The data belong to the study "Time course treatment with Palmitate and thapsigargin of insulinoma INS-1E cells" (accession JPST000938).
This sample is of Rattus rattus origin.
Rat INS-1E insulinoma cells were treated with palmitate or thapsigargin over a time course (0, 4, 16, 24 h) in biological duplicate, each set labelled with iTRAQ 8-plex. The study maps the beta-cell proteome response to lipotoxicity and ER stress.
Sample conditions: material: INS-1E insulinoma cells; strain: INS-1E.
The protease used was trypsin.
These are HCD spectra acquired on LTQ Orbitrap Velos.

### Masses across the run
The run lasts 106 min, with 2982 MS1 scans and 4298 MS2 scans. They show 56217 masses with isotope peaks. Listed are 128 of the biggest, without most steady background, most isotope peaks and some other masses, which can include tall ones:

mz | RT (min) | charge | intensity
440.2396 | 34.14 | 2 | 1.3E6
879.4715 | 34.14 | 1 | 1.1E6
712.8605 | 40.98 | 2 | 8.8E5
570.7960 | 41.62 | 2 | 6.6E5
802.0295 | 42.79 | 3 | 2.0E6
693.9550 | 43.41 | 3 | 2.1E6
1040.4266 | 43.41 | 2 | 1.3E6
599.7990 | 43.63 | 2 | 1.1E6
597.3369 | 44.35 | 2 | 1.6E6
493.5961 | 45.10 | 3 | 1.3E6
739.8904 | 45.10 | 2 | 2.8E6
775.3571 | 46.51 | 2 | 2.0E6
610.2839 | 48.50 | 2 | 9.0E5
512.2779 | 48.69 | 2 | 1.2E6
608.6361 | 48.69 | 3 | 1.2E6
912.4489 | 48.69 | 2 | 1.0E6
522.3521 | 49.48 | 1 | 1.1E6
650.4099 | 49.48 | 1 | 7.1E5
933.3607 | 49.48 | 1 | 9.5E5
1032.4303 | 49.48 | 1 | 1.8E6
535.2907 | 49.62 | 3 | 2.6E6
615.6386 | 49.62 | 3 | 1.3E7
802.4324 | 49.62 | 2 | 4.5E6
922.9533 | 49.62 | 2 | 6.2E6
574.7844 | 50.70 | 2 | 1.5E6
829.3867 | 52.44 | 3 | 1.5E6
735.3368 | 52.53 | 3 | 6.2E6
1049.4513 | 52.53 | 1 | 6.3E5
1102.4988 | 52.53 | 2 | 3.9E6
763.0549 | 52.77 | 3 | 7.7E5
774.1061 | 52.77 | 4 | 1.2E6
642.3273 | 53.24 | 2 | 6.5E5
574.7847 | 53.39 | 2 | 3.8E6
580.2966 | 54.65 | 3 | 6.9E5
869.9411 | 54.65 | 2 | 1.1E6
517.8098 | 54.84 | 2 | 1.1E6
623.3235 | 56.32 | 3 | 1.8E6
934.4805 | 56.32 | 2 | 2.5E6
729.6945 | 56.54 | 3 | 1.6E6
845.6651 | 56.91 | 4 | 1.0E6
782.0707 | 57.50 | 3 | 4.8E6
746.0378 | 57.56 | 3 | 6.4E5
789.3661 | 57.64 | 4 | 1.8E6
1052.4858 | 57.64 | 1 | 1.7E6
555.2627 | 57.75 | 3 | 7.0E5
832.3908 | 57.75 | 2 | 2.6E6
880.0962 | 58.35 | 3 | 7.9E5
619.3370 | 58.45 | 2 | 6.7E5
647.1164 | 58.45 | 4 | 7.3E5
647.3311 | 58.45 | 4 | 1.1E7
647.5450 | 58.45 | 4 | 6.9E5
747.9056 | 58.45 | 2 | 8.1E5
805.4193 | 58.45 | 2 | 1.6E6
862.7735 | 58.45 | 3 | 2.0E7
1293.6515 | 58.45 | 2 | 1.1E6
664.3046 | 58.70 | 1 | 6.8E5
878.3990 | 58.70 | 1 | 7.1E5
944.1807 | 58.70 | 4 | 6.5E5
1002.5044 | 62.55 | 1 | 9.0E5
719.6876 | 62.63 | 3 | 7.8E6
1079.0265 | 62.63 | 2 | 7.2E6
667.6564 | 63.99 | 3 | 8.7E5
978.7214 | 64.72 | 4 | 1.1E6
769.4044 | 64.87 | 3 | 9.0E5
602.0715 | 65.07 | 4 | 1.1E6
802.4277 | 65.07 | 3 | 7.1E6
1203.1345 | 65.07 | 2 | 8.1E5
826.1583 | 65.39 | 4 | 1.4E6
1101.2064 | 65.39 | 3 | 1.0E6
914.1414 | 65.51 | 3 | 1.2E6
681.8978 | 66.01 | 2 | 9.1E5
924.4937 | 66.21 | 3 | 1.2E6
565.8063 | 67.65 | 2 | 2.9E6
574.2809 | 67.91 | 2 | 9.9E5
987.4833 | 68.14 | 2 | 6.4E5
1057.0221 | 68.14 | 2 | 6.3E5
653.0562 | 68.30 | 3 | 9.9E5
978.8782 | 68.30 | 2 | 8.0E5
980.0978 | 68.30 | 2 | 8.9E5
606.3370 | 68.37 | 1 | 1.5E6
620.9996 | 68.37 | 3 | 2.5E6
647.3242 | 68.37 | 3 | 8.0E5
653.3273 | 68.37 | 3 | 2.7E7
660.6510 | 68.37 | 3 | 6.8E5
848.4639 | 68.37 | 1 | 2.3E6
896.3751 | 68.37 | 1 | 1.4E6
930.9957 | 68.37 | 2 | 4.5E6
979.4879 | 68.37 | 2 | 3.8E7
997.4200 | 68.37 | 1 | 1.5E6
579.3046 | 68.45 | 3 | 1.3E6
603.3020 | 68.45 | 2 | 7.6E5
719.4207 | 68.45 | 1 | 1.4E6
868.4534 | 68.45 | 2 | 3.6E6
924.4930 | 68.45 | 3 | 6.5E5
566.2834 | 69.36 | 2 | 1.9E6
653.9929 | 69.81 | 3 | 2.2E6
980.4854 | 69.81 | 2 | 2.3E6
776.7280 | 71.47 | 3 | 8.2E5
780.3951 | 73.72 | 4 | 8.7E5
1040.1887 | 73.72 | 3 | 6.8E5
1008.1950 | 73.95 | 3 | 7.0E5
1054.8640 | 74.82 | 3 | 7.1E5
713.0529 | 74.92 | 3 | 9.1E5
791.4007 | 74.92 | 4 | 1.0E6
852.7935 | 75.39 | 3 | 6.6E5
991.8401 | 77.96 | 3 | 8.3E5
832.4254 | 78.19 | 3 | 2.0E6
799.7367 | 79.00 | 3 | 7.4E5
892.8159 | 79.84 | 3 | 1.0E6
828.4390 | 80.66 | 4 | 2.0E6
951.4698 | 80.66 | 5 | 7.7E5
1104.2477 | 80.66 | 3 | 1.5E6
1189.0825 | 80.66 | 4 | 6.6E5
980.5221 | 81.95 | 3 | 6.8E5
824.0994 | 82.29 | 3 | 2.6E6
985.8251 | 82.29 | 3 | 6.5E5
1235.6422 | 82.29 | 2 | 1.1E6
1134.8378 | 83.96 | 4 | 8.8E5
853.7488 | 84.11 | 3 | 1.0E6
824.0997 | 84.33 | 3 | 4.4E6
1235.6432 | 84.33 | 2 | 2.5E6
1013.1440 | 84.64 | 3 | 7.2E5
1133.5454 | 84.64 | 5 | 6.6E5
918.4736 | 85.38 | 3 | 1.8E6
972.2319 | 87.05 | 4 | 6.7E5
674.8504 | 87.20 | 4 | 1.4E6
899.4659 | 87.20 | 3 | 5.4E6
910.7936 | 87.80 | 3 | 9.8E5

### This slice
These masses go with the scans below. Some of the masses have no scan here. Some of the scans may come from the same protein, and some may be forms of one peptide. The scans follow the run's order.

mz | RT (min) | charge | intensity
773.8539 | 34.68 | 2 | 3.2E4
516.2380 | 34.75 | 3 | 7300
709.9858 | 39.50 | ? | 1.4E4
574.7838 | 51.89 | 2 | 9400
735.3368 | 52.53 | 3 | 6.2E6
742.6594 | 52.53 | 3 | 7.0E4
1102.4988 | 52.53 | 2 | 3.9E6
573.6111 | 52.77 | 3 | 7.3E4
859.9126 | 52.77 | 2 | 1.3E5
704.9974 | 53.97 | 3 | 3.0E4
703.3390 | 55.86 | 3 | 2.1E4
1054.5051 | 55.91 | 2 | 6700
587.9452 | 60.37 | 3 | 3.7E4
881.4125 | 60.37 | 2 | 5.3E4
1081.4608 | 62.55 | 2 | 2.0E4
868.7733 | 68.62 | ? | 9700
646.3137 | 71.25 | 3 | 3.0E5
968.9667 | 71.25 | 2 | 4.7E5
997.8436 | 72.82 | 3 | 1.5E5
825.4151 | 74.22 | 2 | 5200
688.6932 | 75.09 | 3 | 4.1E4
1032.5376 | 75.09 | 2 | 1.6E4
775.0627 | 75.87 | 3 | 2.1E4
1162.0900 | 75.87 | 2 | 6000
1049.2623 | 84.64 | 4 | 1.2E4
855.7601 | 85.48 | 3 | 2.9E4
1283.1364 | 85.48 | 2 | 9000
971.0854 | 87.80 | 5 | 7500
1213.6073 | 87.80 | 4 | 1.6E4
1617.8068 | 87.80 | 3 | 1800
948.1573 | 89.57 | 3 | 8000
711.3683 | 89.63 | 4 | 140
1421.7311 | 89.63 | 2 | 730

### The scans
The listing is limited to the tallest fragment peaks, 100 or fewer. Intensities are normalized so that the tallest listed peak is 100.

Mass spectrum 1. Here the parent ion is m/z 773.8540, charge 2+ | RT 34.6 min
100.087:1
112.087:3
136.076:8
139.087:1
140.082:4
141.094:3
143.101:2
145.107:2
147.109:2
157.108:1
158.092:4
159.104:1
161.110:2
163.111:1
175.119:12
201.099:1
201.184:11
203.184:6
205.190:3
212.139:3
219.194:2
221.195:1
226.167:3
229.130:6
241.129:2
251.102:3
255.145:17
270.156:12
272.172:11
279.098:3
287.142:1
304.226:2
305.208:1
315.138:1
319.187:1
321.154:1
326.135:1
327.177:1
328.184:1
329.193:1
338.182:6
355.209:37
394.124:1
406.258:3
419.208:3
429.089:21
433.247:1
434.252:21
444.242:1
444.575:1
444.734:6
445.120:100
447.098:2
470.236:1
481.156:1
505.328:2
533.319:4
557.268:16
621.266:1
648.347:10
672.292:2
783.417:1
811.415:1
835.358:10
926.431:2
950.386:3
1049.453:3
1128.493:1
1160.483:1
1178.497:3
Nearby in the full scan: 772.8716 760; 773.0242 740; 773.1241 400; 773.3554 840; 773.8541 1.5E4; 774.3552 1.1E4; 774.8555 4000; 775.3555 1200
Sequence: [+304.2054]-EVDYDSDM[+15.9949]PR (99%)
Peak annotations: 112.087 is immonium R-NH3; 136.076 is immonium Y; 157.108 is y1-H2O; 158.092 is y1-NH3; 175.119 is y1; 255.145 is y2-NH3; 272.172 is y2; 305.208 is intact tag; 355.209 is y3-CH4SO; 394.124 is internal DYD; 406.258 is a1; 419.208 is y3; 434.252 is b1; 470.236 is y4-CH4SO; 481.156 is internal DYDS; 505.328 is a2; 533.319 is b2; 557.268 is y5-CH4SO; 621.266 is y5; 648.347 is b3; 672.292 is y6-CH4SO; 783.417 is a4; 811.415 is b4; 835.358 is y7-CH4SO; 926.431 is b5; 950.386 is y8-CH4SO; 1049.453 is y9-CH4SO; 1128.493 is b7

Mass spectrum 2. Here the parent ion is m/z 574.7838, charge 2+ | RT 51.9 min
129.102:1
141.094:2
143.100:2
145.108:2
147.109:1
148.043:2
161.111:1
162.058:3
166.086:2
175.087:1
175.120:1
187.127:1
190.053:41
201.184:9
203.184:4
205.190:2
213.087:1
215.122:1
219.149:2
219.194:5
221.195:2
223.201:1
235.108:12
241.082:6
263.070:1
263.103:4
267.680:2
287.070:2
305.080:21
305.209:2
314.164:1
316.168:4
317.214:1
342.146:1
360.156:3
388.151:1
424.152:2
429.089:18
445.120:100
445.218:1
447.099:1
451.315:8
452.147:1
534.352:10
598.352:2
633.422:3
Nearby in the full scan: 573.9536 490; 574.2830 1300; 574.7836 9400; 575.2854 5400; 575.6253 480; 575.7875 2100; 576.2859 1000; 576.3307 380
Sequence: [+42.0106]-M[+15.9949]AVAAMAGRGR (90%)
Peak annotations: 162.058 is a1; 175.120 is y1; 190.053 is b1; 215.122 is y2-NH3; 342.146 is b3-H2O; 360.156 is b3

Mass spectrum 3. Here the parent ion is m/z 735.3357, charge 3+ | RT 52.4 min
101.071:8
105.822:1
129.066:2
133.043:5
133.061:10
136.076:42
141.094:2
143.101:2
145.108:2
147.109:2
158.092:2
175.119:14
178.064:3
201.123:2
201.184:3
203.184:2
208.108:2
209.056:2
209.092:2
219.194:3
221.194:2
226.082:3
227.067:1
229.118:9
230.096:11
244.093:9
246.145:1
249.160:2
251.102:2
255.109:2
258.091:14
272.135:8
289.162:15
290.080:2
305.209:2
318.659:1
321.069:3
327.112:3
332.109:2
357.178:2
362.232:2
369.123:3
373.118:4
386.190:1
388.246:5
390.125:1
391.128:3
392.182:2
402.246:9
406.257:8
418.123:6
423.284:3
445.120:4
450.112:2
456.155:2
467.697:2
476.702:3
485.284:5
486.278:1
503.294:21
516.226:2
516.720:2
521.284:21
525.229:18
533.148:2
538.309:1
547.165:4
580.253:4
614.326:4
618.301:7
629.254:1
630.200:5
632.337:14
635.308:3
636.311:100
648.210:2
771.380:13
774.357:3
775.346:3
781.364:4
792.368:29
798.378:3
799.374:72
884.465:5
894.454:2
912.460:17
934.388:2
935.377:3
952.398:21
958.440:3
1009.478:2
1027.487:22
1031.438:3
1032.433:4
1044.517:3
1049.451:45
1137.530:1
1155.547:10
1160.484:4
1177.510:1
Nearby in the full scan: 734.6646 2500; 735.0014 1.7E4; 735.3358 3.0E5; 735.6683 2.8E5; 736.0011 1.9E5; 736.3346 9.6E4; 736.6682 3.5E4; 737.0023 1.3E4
Sequence: [+304.2054]-TDDYLDQPC[+57.0215]C[+57.0215]ETINR (99%)
Peak annotations: 101.071 is immonium Q; 133.043 is immonium C(cam); 136.076 is immonium Y; 158.092 is y1-NH3; 175.119 is y1; 201.123 is internal LD-CO; 229.118 is internal LD; 230.096 is internal PC[+57.0215]-CO; 244.093 is internal DQ; 258.091 is internal PC[+57.0215]; 272.135 is y2-NH3; 289.162 is y2; 290.080 is internal C[+57.0215]E; 305.209 is intact tag; 321.069 is internal C[+57.0215]C[+57.0215]; 357.178 is internal LDQ; 373.118 is internal C[+57.0215]ET-H2O; 391.128 is internal C[+57.0215]ET; 392.182 is internal DYL; 402.246 is y3; 406.257 is b1; 418.123 is internal PC[+57.0215]C[+57.0215]; 450.112 is internal C[+57.0215]C[+57.0215]E; 467.697 is y7-H2O^2; 476.702 is y7^2; 485.284 is y4-H2O; 503.294 is y4; 516.226 is y8-H2O^2; 516.720 is y8-NH3^2; 521.284 is b2; 525.229 is y8^2; 547.165 is internal PC[+57.0215]C[+57.0215]E; 580.253 is y9-H2O^2; 614.326 is y5-H2O; 618.301 is b3-H2O; 632.337 is y5; 636.311 is b3; 648.210 is internal PC[+57.0215]C[+57.0215]ET; 771.380 is a4; 774.357 is y6-H2O; 775.346 is y6-NH3; 781.364 is b4-H2O; 792.368 is y6; 799.374 is b4; 884.465 is a5; 894.454 is b5-H2O; 912.460 is b5; 934.388 is y7-H2O; 935.377 is y7-NH3; 952.398 is y7; 1009.478 is b6-H2O; 1027.487 is b6; 1031.438 is y8-H2O; 1032.433 is y8-NH3; 1049.451 is y8; 1137.530 is b7-H2O; 1155.547 is b7; 1160.484 is y9-NH3; 1177.510 is y9

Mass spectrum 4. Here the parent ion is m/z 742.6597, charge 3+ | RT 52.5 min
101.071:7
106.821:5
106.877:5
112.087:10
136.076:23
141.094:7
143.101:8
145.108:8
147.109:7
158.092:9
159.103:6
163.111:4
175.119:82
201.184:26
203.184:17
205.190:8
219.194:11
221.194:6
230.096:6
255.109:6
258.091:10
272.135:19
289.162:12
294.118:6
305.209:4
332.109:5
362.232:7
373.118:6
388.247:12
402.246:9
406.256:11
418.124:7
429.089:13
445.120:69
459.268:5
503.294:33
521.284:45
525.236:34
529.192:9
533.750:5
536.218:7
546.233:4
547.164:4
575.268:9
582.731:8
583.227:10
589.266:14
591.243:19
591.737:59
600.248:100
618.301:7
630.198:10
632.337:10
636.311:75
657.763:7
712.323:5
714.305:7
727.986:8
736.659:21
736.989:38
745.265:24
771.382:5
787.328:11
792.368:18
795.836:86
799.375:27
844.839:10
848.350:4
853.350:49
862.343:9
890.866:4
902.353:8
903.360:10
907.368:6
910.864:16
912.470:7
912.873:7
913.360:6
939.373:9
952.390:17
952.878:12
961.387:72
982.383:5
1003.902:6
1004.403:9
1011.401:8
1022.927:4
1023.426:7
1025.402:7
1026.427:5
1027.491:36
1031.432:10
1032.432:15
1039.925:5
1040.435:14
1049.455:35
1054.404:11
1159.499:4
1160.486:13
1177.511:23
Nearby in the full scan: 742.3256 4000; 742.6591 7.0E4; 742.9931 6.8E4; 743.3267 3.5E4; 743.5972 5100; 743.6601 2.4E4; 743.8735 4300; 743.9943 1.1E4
Sequence: no peptide assigned

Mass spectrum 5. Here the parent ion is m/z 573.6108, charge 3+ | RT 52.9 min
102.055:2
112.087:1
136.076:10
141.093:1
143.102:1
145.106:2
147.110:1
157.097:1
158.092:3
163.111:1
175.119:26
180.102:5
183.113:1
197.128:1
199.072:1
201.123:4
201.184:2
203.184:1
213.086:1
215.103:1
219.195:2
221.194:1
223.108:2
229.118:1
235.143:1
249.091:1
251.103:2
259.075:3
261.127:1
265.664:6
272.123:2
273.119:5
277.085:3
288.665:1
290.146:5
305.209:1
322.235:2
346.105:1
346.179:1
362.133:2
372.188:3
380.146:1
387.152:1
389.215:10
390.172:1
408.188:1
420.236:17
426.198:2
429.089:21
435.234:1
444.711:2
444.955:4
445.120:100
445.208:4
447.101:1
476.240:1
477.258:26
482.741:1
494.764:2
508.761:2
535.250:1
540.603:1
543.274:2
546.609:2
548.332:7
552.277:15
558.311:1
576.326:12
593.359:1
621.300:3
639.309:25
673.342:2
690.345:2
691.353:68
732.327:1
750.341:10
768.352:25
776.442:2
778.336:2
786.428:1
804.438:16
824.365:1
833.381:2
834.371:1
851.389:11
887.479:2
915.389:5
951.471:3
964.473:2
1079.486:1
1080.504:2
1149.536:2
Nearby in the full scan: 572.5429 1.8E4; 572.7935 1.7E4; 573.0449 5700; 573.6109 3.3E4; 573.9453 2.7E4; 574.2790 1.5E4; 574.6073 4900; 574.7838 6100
Sequence: [+304.2054]-DGVDLM[+15.9949]ESYVDR (99%)
Peak annotations: 102.055 is immonium E; 112.087 is immonium R-NH3; 136.076 is immonium Y; 157.097 is internal GV; 158.092 is y1-NH3; 175.119 is y1; 201.123 is internal DL-CO; 215.103 is internal VD; 223.108 is internal SY-CO; 229.118 is internal DL; 249.091 is internal M[+15.9949]E-CO; 251.103 is internal SY; 259.075 is internal M[+15.9949]E-H2O; 261.127 is internal LM[+15.9949]; 272.123 is internal GVD; 273.119 is y2-NH3; 277.085 is internal M[+15.9949]E; 290.146 is y2; 305.209 is intact tag; 362.133 is internal ESY-H2O; 372.188 is y3-NH3; 380.146 is internal ESY; 389.215 is y3; 390.172 is internal LM[+15.9949]E; 420.236 is b1; 477.258 is b2; 535.250 is y4-NH3; 548.332 is a3; 552.277 is y4; 558.311 is b3-H2O; 576.326 is b3; 621.300 is y5-H2O; 639.309 is y5; 673.342 is b4-H2O; 691.353 is b4; 750.341 is y6-H2O; 768.352 is y6; 776.442 is a5; 786.428 is b5-H2O; 804.438 is b5; 851.389 is y7-CH4SO; 887.479 is b6-CH4SO; 915.389 is y7; 951.471 is b6; 964.473 is y8-CH4SO; 1079.486 is y9-CH4SO; 1080.504 is b7; 1149.536 is b8-H2O

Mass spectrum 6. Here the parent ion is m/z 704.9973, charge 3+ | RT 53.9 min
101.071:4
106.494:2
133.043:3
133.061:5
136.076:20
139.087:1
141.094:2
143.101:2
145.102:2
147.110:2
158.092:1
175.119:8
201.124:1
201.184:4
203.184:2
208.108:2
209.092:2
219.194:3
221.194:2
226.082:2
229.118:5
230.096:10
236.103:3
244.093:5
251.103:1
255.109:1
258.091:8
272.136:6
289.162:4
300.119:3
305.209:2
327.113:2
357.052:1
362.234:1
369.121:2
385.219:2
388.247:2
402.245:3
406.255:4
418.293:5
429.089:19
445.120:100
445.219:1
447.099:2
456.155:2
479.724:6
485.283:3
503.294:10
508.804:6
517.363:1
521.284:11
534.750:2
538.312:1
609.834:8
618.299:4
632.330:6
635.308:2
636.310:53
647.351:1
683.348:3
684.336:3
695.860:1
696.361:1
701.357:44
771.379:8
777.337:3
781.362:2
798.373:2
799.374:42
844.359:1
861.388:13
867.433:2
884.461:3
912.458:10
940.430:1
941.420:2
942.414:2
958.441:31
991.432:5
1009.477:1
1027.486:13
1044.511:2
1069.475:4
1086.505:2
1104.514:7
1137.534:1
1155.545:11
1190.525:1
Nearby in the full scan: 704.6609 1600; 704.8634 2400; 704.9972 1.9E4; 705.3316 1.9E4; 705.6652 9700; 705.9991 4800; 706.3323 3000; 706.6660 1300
Sequence: unknown

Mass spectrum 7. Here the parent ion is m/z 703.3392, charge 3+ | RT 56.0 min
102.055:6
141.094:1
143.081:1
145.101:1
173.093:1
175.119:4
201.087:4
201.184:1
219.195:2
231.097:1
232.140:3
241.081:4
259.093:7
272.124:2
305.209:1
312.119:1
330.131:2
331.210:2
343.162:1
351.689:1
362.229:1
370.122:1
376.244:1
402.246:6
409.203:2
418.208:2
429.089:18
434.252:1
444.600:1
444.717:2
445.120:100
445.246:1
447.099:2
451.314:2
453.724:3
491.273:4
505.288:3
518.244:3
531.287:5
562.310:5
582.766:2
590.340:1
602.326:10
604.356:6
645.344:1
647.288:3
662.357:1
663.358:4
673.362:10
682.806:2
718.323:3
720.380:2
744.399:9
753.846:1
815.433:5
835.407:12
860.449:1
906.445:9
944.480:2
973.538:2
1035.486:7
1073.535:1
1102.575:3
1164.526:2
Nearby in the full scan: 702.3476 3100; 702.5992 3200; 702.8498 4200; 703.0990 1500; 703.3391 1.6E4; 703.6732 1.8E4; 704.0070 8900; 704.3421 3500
Sequence: [+304.2054]-GEATGDAEEEAAAAEAVGR (99%)
Peak annotations: 102.055 is immonium E; 175.119 is y1; 232.140 is y2; 272.124 is internal EAA; 305.209 is intact tag; 312.119 is internal AEE-H2O; 330.131 is internal AEE; 331.210 is y3; 343.162 is internal EAAA; 362.229 is b1; 402.246 is y4; 491.273 is b2; 531.287 is y5; 562.310 is b3; 602.326 is y6; 645.344 is b4-H2O; 663.358 is b4; 673.362 is y7; 720.380 is b5; 744.399 is y8; 815.433 is y9; 835.407 is b6; 906.445 is b7; 944.480 is y10; 1035.486 is b8; 1073.535 is y11; 1164.526 is b9

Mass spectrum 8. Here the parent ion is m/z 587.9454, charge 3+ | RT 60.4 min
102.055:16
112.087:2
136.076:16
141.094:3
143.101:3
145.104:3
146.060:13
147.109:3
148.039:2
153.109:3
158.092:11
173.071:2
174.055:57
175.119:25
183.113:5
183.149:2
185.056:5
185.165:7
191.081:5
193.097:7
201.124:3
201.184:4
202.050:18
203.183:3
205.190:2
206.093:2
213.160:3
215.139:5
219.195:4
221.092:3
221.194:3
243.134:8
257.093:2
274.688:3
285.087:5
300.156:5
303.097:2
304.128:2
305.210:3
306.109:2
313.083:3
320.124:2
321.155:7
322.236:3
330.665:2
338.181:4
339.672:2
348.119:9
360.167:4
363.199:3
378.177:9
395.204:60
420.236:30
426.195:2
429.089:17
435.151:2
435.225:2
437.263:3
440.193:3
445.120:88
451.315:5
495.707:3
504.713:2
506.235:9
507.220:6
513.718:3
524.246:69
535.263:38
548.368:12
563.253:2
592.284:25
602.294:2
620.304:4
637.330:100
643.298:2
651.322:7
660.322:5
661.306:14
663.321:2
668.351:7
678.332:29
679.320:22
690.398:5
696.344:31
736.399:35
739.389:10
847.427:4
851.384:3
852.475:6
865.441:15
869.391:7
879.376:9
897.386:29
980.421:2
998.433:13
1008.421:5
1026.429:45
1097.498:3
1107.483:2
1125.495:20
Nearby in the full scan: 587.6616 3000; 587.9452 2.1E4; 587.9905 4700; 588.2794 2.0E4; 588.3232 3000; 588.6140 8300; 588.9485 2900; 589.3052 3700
Sequence: [+304.2054]-DDGSW[+31.9898]EVIEGYR (90%)
Peak annotations: 102.055 is immonium E; 112.087 is immonium R-NH3; 136.076 is immonium Y; 158.092 is y1-NH3; 175.119 is y1; 185.165 is internal VI-CO; 193.097 is internal GY-CO; 213.160 is internal VI; 215.139 is internal IE-CO; 221.092 is internal GY; 243.134 is internal IE; 300.156 is internal IEG; 305.210 is intact tag; 306.109 is internal SW[+31.9898]; 320.124 is internal W[+31.9898]E-CO; 321.155 is y2-NH3; 338.181 is y2; 348.119 is internal W[+31.9898]E; 378.177 is y3-NH3; 395.204 is y3; 420.236 is b1; 435.151 is internal SW[+31.9898]E; 506.235 is y4-H2O; 507.220 is y4-NH3; 524.246 is y4; 535.263 is b2; 592.284 is b3; 620.304 is y5-NH3; 637.330 is y5; 651.322 is a4; 661.306 is b4-H2O; 679.320 is b4; 736.399 is y6; 847.427 is y7-H2O; 865.441 is y7; 869.391 is a5; 879.376 is b5-H2O; 897.386 is b5; 998.433 is a6; 1008.421 is b6-H2O; 1026.429 is b6; 1097.498 is a7; 1107.483 is b7-H2O; 1125.495 is b7

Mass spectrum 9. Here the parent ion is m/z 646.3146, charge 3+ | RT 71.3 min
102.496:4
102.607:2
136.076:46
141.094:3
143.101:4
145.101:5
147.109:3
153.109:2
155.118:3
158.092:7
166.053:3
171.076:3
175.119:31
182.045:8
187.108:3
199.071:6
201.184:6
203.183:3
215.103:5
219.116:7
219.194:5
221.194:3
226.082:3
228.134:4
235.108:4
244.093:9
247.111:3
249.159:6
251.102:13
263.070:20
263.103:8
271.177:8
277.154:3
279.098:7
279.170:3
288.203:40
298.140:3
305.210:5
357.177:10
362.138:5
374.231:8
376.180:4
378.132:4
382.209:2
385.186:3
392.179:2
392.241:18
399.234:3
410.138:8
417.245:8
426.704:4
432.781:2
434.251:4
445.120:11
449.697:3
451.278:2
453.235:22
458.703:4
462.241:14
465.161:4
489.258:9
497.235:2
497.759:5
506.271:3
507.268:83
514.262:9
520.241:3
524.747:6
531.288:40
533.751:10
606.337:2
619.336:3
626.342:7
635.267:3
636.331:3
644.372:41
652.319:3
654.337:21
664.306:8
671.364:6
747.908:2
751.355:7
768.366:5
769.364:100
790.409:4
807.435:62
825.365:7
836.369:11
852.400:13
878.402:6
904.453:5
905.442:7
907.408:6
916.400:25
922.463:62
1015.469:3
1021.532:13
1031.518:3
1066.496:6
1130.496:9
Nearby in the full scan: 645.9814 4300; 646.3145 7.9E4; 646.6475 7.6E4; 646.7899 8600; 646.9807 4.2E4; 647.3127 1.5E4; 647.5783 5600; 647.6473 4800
Sequence: [+304.2054]-SDFDM[+15.9949]VDYLNELR (99%)
Peak annotations: 136.076 is immonium Y; 158.092 is y1-NH3; 175.119 is y1; 187.108 is internal VD-CO; 215.103 is internal VD; 219.116 is internal M[+15.9949]V-CO; 226.082 is internal NE-H2O; 228.134 is internal LN; 235.108 is internal DF-CO; 244.093 is internal NE; 247.111 is internal M[+15.9949]V; 249.159 is internal YL-CO; 251.102 is internal DY-CO; 263.070 is internal DM[+15.9949]; 263.103 is internal DF; 271.177 is y2-NH3; 277.154 is internal YL; 279.098 is internal DY; 288.203 is y2; 305.210 is intact tag; 357.177 is internal LNE; 362.138 is internal DM[+15.9949]V; 378.132 is internal DFD; 392.179 is internal DYL; 392.241 is b1; 399.234 is y3-H2O; 410.138 is internal FDM[+15.9949]; 417.245 is y3; 489.258 is b2-H2O; 507.268 is b2; 514.262 is y4-NH3; 520.241 is internal YLNE; 531.288 is y4; 626.342 is a3; 636.331 is b3-H2O; 644.372 is y5; 654.337 is b3; 751.355 is b4-H2O; 769.364 is b4; 790.409 is y6-NH3; 807.435 is y6; 852.400 is b5-CH4SO; 904.453 is y7-H2O; 905.442 is y7-NH3; 916.400 is b5; 922.463 is y7; 1015.469 is b6; 1021.532 is y8; 1066.496 is b7-CH4SO; 1130.496 is b7

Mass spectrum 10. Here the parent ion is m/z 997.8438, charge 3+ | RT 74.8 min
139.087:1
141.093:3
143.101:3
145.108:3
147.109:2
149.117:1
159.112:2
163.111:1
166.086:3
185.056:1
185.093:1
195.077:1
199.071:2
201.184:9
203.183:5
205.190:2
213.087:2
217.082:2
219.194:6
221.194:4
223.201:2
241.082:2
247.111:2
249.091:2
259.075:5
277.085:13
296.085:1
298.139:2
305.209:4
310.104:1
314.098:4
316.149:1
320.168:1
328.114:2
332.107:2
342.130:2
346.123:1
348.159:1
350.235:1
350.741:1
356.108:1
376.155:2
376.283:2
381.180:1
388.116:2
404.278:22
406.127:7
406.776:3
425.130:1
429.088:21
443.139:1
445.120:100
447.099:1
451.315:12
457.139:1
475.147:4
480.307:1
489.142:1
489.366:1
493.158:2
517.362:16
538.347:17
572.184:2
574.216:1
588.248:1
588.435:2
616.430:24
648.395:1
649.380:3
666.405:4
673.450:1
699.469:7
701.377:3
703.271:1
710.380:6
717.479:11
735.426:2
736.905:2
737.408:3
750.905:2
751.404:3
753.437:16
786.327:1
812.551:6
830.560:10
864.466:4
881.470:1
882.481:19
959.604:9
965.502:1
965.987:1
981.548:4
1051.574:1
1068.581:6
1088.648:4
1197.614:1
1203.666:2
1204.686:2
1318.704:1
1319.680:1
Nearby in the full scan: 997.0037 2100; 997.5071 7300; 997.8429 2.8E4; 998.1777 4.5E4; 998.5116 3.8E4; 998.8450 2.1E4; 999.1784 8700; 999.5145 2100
Sequence: [+304.2054]-VLVTIEEDDTVM[+15.9949]EESVESQSK[+304.2054] (99%)
Peak annotations: 199.071 is internal DT-H2O; 217.082 is internal DT; 247.111 is internal VM[+15.9949]; 249.091 is internal M[+15.9949]E-CO; 259.075 is internal M[+15.9949]E-H2O; 277.085 is internal M[+15.9949]E; 298.139 is internal DTV-H2O; 305.209 is intact tag; 314.098 is internal DDT-H2O; 316.149 is internal DTV; 328.114 is internal EES-H2O; 332.107 is internal DDT; 346.123 is internal EES; 348.159 is internal TVM[+15.9949]; 376.155 is internal VM[+15.9949]E; 376.283 is a1; 388.116 is internal M[+15.9949]EE-H2O; 404.278 is b1; 406.127 is internal M[+15.9949]EE; 451.315 is y1; 489.142 is internal EEDD; 489.366 is a2; 493.158 is internal M[+15.9949]EES; 517.362 is b2; 538.347 is y2; 588.435 is a3; 616.430 is b3; 648.395 is y3-H2O; 649.380 is y3-NH3; 666.405 is y3; 699.469 is b4-H2O; 717.479 is b4; 735.426 is y4-H2O; 753.437 is y4; 812.551 is b5-H2O; 830.560 is b5; 864.466 is y5-H2O; 882.481 is y5; 959.604 is b6; 981.548 is y6; 1068.581 is y7; 1088.648 is b7; 1197.614 is y8; 1203.666 is b8; 1204.686 is b8 iso1; 1318.704 is b9

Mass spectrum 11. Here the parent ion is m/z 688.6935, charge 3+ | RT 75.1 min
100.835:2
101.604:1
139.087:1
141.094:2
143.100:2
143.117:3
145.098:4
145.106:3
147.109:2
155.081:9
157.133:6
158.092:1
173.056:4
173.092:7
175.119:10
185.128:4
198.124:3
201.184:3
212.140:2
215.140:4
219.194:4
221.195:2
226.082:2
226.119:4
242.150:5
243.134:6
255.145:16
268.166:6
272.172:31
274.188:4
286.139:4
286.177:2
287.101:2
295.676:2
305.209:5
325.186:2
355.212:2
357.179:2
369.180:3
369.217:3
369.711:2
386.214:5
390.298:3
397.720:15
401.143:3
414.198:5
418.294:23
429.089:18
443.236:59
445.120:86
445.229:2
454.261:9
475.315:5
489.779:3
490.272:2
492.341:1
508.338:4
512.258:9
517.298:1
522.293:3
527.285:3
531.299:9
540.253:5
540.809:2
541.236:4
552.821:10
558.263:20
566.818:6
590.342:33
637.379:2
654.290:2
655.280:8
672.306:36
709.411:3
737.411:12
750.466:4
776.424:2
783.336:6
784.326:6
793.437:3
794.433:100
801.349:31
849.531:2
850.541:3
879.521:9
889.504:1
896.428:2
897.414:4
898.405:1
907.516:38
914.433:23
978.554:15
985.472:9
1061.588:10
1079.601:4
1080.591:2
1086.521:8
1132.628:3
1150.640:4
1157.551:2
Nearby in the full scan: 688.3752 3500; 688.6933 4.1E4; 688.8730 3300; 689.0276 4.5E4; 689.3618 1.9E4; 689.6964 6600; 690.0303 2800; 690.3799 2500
Sequence: [+304.2054]-IGDFGLATALENDGNPR (99%)
Peak annotations: 145.098 is internal AT-CO; 155.081 is internal AT-H2O; 157.133 is internal LA-CO; 158.092 is y1-NH3; 173.056 is internal GD; 173.092 is internal AT; 175.119 is y1; 185.128 is internal LA; 215.140 is internal LE-CO; 242.150 is internal GLA; 243.134 is internal LE; 255.145 is y2-NH3; 268.166 is internal LAT-H2O; 272.172 is y2; 286.177 is internal LAT; 287.101 is internal NDG; 305.209 is intact tag; 357.179 is internal LEN; 386.214 is y3; 390.298 is a1; 401.143 is internal NDGN; 418.294 is b1; 443.236 is y4; 475.315 is b2; 540.253 is y5-H2O; 541.236 is y5-NH3; 558.263 is y5; 590.342 is b3; 654.290 is y6-H2O; 655.280 is y6-NH3; 672.306 is y6; 709.411 is a4; 737.411 is b4; 776.424 is b5-H2O; 783.336 is y7-H2O; 784.326 is y7-NH3; 794.433 is b5; 801.349 is y7; 879.521 is a6; 889.504 is b6-H2O; 896.428 is y8-H2O; 897.414 is y8-NH3; 898.405 is y8-NH3 iso1; 907.516 is b6; 914.433 is y8; 978.554 is b7; 985.472 is y9; 1061.588 is b8-H2O; 1079.601 is b8; 1080.591 is b8 iso1; 1086.521 is y10; 1132.628 is b9-H2O; 1150.640 is b9; 1157.551 is y11

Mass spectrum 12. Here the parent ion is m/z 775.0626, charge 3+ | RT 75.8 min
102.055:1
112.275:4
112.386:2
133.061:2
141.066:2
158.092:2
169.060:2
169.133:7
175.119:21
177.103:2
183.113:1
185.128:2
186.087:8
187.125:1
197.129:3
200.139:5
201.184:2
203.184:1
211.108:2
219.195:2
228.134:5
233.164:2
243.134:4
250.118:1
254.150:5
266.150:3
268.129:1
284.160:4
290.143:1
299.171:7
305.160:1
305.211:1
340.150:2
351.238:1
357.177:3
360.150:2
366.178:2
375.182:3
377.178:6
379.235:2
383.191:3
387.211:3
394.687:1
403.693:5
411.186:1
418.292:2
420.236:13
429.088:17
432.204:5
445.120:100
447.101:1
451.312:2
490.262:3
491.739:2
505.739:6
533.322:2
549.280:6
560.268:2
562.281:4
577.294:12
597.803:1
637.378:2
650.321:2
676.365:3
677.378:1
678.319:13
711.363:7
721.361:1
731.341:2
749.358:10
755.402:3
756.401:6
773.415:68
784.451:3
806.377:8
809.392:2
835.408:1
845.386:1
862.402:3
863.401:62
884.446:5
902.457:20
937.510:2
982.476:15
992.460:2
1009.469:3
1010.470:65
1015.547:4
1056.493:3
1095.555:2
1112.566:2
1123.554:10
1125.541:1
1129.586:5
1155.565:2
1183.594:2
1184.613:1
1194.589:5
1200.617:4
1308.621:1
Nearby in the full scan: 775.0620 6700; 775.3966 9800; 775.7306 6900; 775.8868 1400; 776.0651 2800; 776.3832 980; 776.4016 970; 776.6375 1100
Sequence: [+304.2054]-DEEAGGFIANLEPVSLSDR (99%)
Peak annotations: 102.055 is immonium E; 158.092 is y1-NH3; 169.133 is internal PV-CO; 175.119 is y1; 185.128 is internal IA; 186.087 is internal AN; 197.129 is internal PV; 200.139 is internal NL-CO; 228.134 is internal NL; 243.134 is internal LE; 266.150 is internal PVS-H2O; 284.160 is internal PVS; 290.143 is y2; 299.171 is internal IAN; 305.211 is intact tag; 357.177 is internal NLE; 360.150 is y3-NH3; 377.178 is y3; 387.211 is y7^2; 420.236 is b1; 490.262 is y4; 549.280 is b2; 560.268 is y5-NH3; 577.294 is y5; 650.321 is a3; 676.365 is y6; 677.378 is y6 iso1; 678.319 is b3; 721.361 is a4; 731.341 is b4-H2O; 749.358 is b4; 755.402 is y7-H2O; 756.401 is y7-NH3; 773.415 is y7; 806.377 is b5; 835.408 is a6; 845.386 is b6-H2O; 863.401 is b6; 884.446 is y8-H2O; 902.457 is y8; 982.476 is a7; 992.460 is b7-H2O; 1010.470 is b7; 1015.547 is y9; 1095.555 is a8; 1112.566 is y10-NH3; 1123.554 is b8; 1129.586 is y10; 1183.594 is y11-NH3; 1184.613 is y11-NH3 iso1; 1194.589 is b9; 1200.617 is y11; 1308.621 is b10

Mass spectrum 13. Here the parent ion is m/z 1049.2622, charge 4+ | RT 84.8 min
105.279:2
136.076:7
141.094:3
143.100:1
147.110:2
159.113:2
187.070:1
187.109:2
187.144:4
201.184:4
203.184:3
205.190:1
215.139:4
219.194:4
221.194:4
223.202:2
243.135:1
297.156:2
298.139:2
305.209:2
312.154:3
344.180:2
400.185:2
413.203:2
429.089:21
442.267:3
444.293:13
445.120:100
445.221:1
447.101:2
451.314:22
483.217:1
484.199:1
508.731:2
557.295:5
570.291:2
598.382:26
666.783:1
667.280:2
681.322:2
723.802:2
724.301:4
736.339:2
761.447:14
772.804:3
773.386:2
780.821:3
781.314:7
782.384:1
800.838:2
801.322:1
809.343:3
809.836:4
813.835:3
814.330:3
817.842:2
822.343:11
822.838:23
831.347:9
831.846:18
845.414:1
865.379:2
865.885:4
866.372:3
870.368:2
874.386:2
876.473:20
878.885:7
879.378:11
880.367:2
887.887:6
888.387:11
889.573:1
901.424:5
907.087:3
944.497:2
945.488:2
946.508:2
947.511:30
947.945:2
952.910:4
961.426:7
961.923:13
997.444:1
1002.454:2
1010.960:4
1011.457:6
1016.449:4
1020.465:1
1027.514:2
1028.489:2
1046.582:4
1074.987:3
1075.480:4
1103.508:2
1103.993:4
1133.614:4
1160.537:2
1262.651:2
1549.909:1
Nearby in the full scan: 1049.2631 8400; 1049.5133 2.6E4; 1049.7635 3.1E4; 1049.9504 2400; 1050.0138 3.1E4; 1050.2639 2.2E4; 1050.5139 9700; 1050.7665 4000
Sequence: [+304.2054]-HDSEQDNSDNNTIFVQGLGENVTIESVADYFK[+304.2054] (99%)
Peak annotations: 136.076 is immonium Y; 159.113 is internal SV-CO; 187.070 is internal GE; 187.109 is internal SV; 187.144 is internal TI-CO; 215.139 is internal TI; 243.135 is internal IE; 305.209 is intact tag; 344.180 is internal TIE; 400.185 is internal GENV; 442.267 is b1; 451.314 is y1; 508.731 is b6^2; 557.295 is b2; 598.382 is y2; 666.783 is b9^2; 667.280 is b9^2 iso1; 723.802 is b10^2; 724.301 is b10^2 iso1; 761.447 is y3; 780.821 is b11^2; 822.343 is b12-H2O^2; 822.838 is b12-NH3^2; 831.347 is b12^2; 876.473 is y4; 878.885 is b13-H2O^2; 879.378 is b13-NH3^2; 887.887 is b13^2; 888.387 is b13^2 iso1; 901.424 is b5; 947.511 is y5; 952.910 is b14-NH3^2; 961.426 is b14^2; 961.923 is b14^2 iso1; 1002.454 is b15-NH3^2; 1010.960 is b15^2; 1011.457 is b15^2 iso1; 1016.449 is b6; 1046.582 is y6; 1074.987 is b16^2; 1075.480 is b16^2 iso1; 1103.508 is b17^2; 1103.993 is b17^2 iso1; 1133.614 is y7; 1262.651 is y8

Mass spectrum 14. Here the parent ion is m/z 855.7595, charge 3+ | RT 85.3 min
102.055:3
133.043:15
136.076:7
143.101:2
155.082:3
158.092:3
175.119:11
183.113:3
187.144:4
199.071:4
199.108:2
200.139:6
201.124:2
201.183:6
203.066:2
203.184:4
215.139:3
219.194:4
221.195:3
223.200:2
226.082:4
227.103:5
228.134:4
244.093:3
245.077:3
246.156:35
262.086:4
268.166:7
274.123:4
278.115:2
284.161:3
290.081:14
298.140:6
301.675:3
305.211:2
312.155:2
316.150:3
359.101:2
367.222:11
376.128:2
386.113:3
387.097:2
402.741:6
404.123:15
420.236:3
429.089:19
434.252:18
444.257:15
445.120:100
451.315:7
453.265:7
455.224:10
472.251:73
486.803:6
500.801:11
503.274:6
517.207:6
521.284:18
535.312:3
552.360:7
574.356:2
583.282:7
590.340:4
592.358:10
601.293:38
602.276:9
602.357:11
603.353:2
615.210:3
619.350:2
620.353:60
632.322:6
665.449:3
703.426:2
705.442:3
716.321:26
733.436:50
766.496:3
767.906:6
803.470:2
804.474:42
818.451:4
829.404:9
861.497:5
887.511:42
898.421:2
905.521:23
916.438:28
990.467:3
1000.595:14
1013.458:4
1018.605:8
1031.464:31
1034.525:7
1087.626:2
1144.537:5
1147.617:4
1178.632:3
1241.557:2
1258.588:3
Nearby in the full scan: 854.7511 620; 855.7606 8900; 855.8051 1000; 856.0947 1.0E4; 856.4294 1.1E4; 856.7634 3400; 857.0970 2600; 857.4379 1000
Sequence: [+304.2054]-ESVIATLC[+57.0215]ENLDSLDEPEAR (99%)
Peak annotations: 102.055 is immonium E; 133.043 is immonium C(cam); 158.092 is y1-NH3; 175.119 is y1; 183.113 is internal SL-H2O; 187.144 is internal TL-CO; 199.108 is internal EP-CO; 200.139 is internal NL-CO; 201.124 is internal SL; 203.066 is internal DS; 215.139 is internal TL; 226.082 is internal EN-H2O; 227.103 is internal EP; 228.134 is internal NL; 244.093 is internal EN; 245.077 is internal DE; 246.156 is y2; 262.086 is internal C[+57.0215]E-CO; 274.123 is internal LC[+57.0215]; 290.081 is internal C[+57.0215]E; 298.140 is internal PEA; 305.211 is intact tag; 316.150 is internal LDS; 386.113 is internal C[+57.0215]EN-H2O; 404.123 is internal C[+57.0215]EN; 434.252 is b1; 455.224 is y4-NH3; 472.251 is y4; 503.274 is b2-H2O; 517.207 is internal LC[+57.0215]EN; 521.284 is b2; 583.282 is y5-H2O; 592.358 is a3; 601.293 is y5; 620.353 is b3; 705.442 is a4; 716.321 is y6; 733.436 is b4; 804.474 is b5; 829.404 is y7; 887.511 is b6-H2O; 898.421 is y8-H2O; 905.521 is b6; 916.438 is y8; 1000.595 is b7-H2O; 1013.458 is y9-H2O; 1018.605 is b7; 1031.464 is y9; 1144.537 is y10; 1178.632 is b8; 1241.557 is y11-NH3; 1258.588 is y11

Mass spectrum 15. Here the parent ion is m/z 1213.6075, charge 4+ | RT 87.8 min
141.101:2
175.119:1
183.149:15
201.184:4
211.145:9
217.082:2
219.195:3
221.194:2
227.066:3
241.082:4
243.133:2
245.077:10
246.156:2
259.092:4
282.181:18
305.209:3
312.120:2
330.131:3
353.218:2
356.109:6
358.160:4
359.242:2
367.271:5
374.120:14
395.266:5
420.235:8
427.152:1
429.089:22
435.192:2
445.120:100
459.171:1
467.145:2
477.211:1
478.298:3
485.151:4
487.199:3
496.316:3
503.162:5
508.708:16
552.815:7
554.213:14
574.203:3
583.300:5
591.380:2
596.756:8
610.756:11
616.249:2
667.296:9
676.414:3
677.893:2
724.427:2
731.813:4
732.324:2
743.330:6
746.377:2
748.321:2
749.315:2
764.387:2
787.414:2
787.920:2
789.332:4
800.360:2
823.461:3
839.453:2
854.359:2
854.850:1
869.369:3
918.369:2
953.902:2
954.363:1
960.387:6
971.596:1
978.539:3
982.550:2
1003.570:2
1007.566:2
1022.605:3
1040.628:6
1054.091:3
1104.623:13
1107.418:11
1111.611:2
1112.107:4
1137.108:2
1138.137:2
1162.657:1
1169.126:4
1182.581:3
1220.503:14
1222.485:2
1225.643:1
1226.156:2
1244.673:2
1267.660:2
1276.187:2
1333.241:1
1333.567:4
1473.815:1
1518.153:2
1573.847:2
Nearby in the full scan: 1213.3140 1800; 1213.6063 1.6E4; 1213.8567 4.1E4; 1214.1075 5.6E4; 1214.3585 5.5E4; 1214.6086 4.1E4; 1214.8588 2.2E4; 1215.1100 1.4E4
Sequence: [+304.2054]-DYC[+57.0215]GC[+57.0215]M[+15.9949]IIEDEEAPIAITLDDTK[+304.2054]PDGSLPAIM[+15.9949]GFILAR (99%)
Peak annotations: 175.119 is y1; 246.156 is y2; 282.181 is internal API; 305.209 is intact tag; 312.120 is internal EEA-H2O; 330.131 is internal EEA; 353.218 is internal APIA; 356.109 is internal EDE-H2O; 358.160 is internal IED; 359.242 is y3; 374.120 is internal EDE; 395.266 is internal PIAI; 420.235 is b1; 487.199 is internal IEDE; 496.316 is internal PIAIT; 503.162 is internal EDEE; 552.815 is y10^2; 583.300 is b2; 676.414 is y6; 743.330 is b3; 787.414 is y15^2; 787.920 is y15^2 iso1; 800.360 is b4; 823.461 is y7; 960.387 is b5; 982.550 is y25^3; 1003.570 is y16^2; 1007.566 is y9; 1040.628 is y10-CH4SO; 1054.091 is y17^2; 1104.623 is y10; 1107.418 is b6; 1111.611 is y18^2; 1112.107 is y18^2 iso1; 1169.126 is y19^2; 1220.503 is b7; 1225.643 is y20^2; 1226.156 is y20^2 iso1; 1267.660 is y21-NH3^2; 1276.187 is y21^2; 1333.567 is b8; 1573.847 is y15

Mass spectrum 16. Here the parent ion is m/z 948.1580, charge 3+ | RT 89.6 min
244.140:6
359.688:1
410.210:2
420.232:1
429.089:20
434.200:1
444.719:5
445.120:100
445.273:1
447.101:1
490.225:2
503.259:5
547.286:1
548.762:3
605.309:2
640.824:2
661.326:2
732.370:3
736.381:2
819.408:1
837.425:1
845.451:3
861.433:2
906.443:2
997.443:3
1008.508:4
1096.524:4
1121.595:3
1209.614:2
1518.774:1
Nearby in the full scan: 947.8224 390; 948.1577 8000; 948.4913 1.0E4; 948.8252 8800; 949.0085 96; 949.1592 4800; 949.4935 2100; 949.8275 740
Sequence: [+304.2054]-DGSTATC[+57.0215]VLAVDNILYIANLGDSR (99%)
Peak annotations: 244.140 is y2-H2O; 420.232 is b1; 434.200 is y4; 547.286 is y5; 661.326 is y6; 732.370 is y7; 736.381 is b5; 819.408 is b6-H2O; 837.425 is b6; 845.451 is y8; 997.443 is b7; 1008.508 is y9; 1096.524 is b8; 1121.595 is y10; 1209.614 is b9

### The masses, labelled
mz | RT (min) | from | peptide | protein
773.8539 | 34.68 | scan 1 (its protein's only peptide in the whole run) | [+304.2054]-EVDYDSDM[+15.9949]PR | Gtpbp2 (rests on one peptide)
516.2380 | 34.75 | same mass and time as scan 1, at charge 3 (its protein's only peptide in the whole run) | [+304.2054]-EVDYDSDM[+15.9949]PR | Gtpbp2 (rests on one peptide)
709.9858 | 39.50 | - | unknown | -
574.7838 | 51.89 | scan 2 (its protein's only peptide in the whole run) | [+42.0106]-M[+15.9949]AVAAMAGRGR | Sapcd2 (rests on one peptide)
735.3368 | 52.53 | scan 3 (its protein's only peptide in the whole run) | [+304.2054]-TDDYLDQPC[+57.0215]C[+57.0215]ETINR | Gdi2 (rests on one peptide)
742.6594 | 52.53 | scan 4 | unknown | -
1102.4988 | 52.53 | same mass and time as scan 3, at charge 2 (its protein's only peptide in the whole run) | [+304.2054]-TDDYLDQPC[+57.0215]C[+57.0215]ETINR | Gdi2 (rests on one peptide)
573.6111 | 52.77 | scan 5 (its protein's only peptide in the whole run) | [+304.2054]-DGVDLM[+15.9949]ESYVDR | Mios (rests on one peptide)
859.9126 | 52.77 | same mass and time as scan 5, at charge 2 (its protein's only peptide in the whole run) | [+304.2054]-DGVDLM[+15.9949]ESYVDR | Mios (rests on one peptide)
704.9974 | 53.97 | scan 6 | unknown | -
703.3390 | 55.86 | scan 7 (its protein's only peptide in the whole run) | [+304.2054]-GEATGDAEEEAAAAEAVGR | Retreg2 (rests on one peptide)
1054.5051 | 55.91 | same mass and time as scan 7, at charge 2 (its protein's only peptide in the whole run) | [+304.2054]-GEATGDAEEEAAAAEAVGR | Retreg2 (rests on one peptide)
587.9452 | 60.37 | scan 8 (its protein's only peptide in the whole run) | [+304.2054]-DDGSW[+31.9898]EVIEGYR | Glud1 (rests on one peptide)
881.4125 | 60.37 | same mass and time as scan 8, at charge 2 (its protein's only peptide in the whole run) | [+304.2054]-DDGSW[+31.9898]EVIEGYR | Glud1 (rests on one peptide)
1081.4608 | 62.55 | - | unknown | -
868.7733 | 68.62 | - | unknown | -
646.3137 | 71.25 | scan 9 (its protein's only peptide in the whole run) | [+304.2054]-SDFDM[+15.9949]VDYLNELR | Kpnb1 (rests on one peptide)
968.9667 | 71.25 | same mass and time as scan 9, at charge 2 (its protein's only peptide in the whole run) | [+304.2054]-SDFDM[+15.9949]VDYLNELR | Kpnb1 (rests on one peptide)
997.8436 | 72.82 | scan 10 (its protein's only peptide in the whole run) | [+304.2054]-VLVTIEEDDTVM[+15.9949]EESVESQSK[+304.2054] | N-acetylneuraminic acid synthase (Sialic acid synthase) (Predicted), isoform CRA_b (A6IJC3) (rests on one peptide)
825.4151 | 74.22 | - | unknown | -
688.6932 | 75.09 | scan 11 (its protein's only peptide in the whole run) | [+304.2054]-IGDFGLATALENDGNPR | Eif2ak2 (rests on one peptide)
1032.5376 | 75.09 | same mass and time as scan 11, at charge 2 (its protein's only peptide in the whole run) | [+304.2054]-IGDFGLATALENDGNPR | Eif2ak2 (rests on one peptide)
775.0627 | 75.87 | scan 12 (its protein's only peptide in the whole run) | [+304.2054]-DEEAGGFIANLEPVSLSDR | Exosc2 (rests on one peptide)
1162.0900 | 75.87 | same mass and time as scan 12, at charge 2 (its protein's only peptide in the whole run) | [+304.2054]-DEEAGGFIANLEPVSLSDR | Exosc2 (rests on one peptide)
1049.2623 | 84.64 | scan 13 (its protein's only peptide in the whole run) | [+304.2054]-HDSEQDNSDNNTIFVQGLGENVTIESVADYFK[+304.2054] | Fus (rests on one peptide)
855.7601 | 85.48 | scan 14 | [+304.2054]-ESVIATLC[+57.0215]ENLDSLDEPEAR | Ap1b1
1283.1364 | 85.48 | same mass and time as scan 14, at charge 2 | [+304.2054]-ESVIATLC[+57.0215]ENLDSLDEPEAR | Ap1b1
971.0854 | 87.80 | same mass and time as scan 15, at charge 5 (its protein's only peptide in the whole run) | [+304.2054]-DYC[+57.0215]GC[+57.0215]M[+15.9949]IIEDEEAPIAITLDDTK[+304.2054]PDGSLPAIM[+15.9949]GFILAR | Maoa (rests on one peptide)
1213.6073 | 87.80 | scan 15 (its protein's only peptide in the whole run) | [+304.2054]-DYC[+57.0215]GC[+57.0215]M[+15.9949]IIEDEEAPIAITLDDTK[+304.2054]PDGSLPAIM[+15.9949]GFILAR | Maoa (rests on one peptide)
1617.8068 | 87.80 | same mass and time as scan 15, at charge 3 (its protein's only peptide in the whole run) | [+304.2054]-DYC[+57.0215]GC[+57.0215]M[+15.9949]IIEDEEAPIAITLDDTK[+304.2054]PDGSLPAIM[+15.9949]GFILAR | Maoa (rests on one peptide)
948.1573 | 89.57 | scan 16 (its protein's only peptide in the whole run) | [+304.2054]-DGSTATC[+57.0215]VLAVDNILYIANLGDSR | Ilkap (rests on one peptide)
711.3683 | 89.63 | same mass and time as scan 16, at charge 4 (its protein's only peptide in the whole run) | [+304.2054]-DGSTATC[+57.0215]VLAVDNILYIANLGDSR | Ilkap (rests on one peptide)
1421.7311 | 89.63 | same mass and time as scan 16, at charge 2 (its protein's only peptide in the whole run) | [+304.2054]-DGSTATC[+57.0215]VLAVDNILYIANLGDSR | Ilkap (rests on one peptide)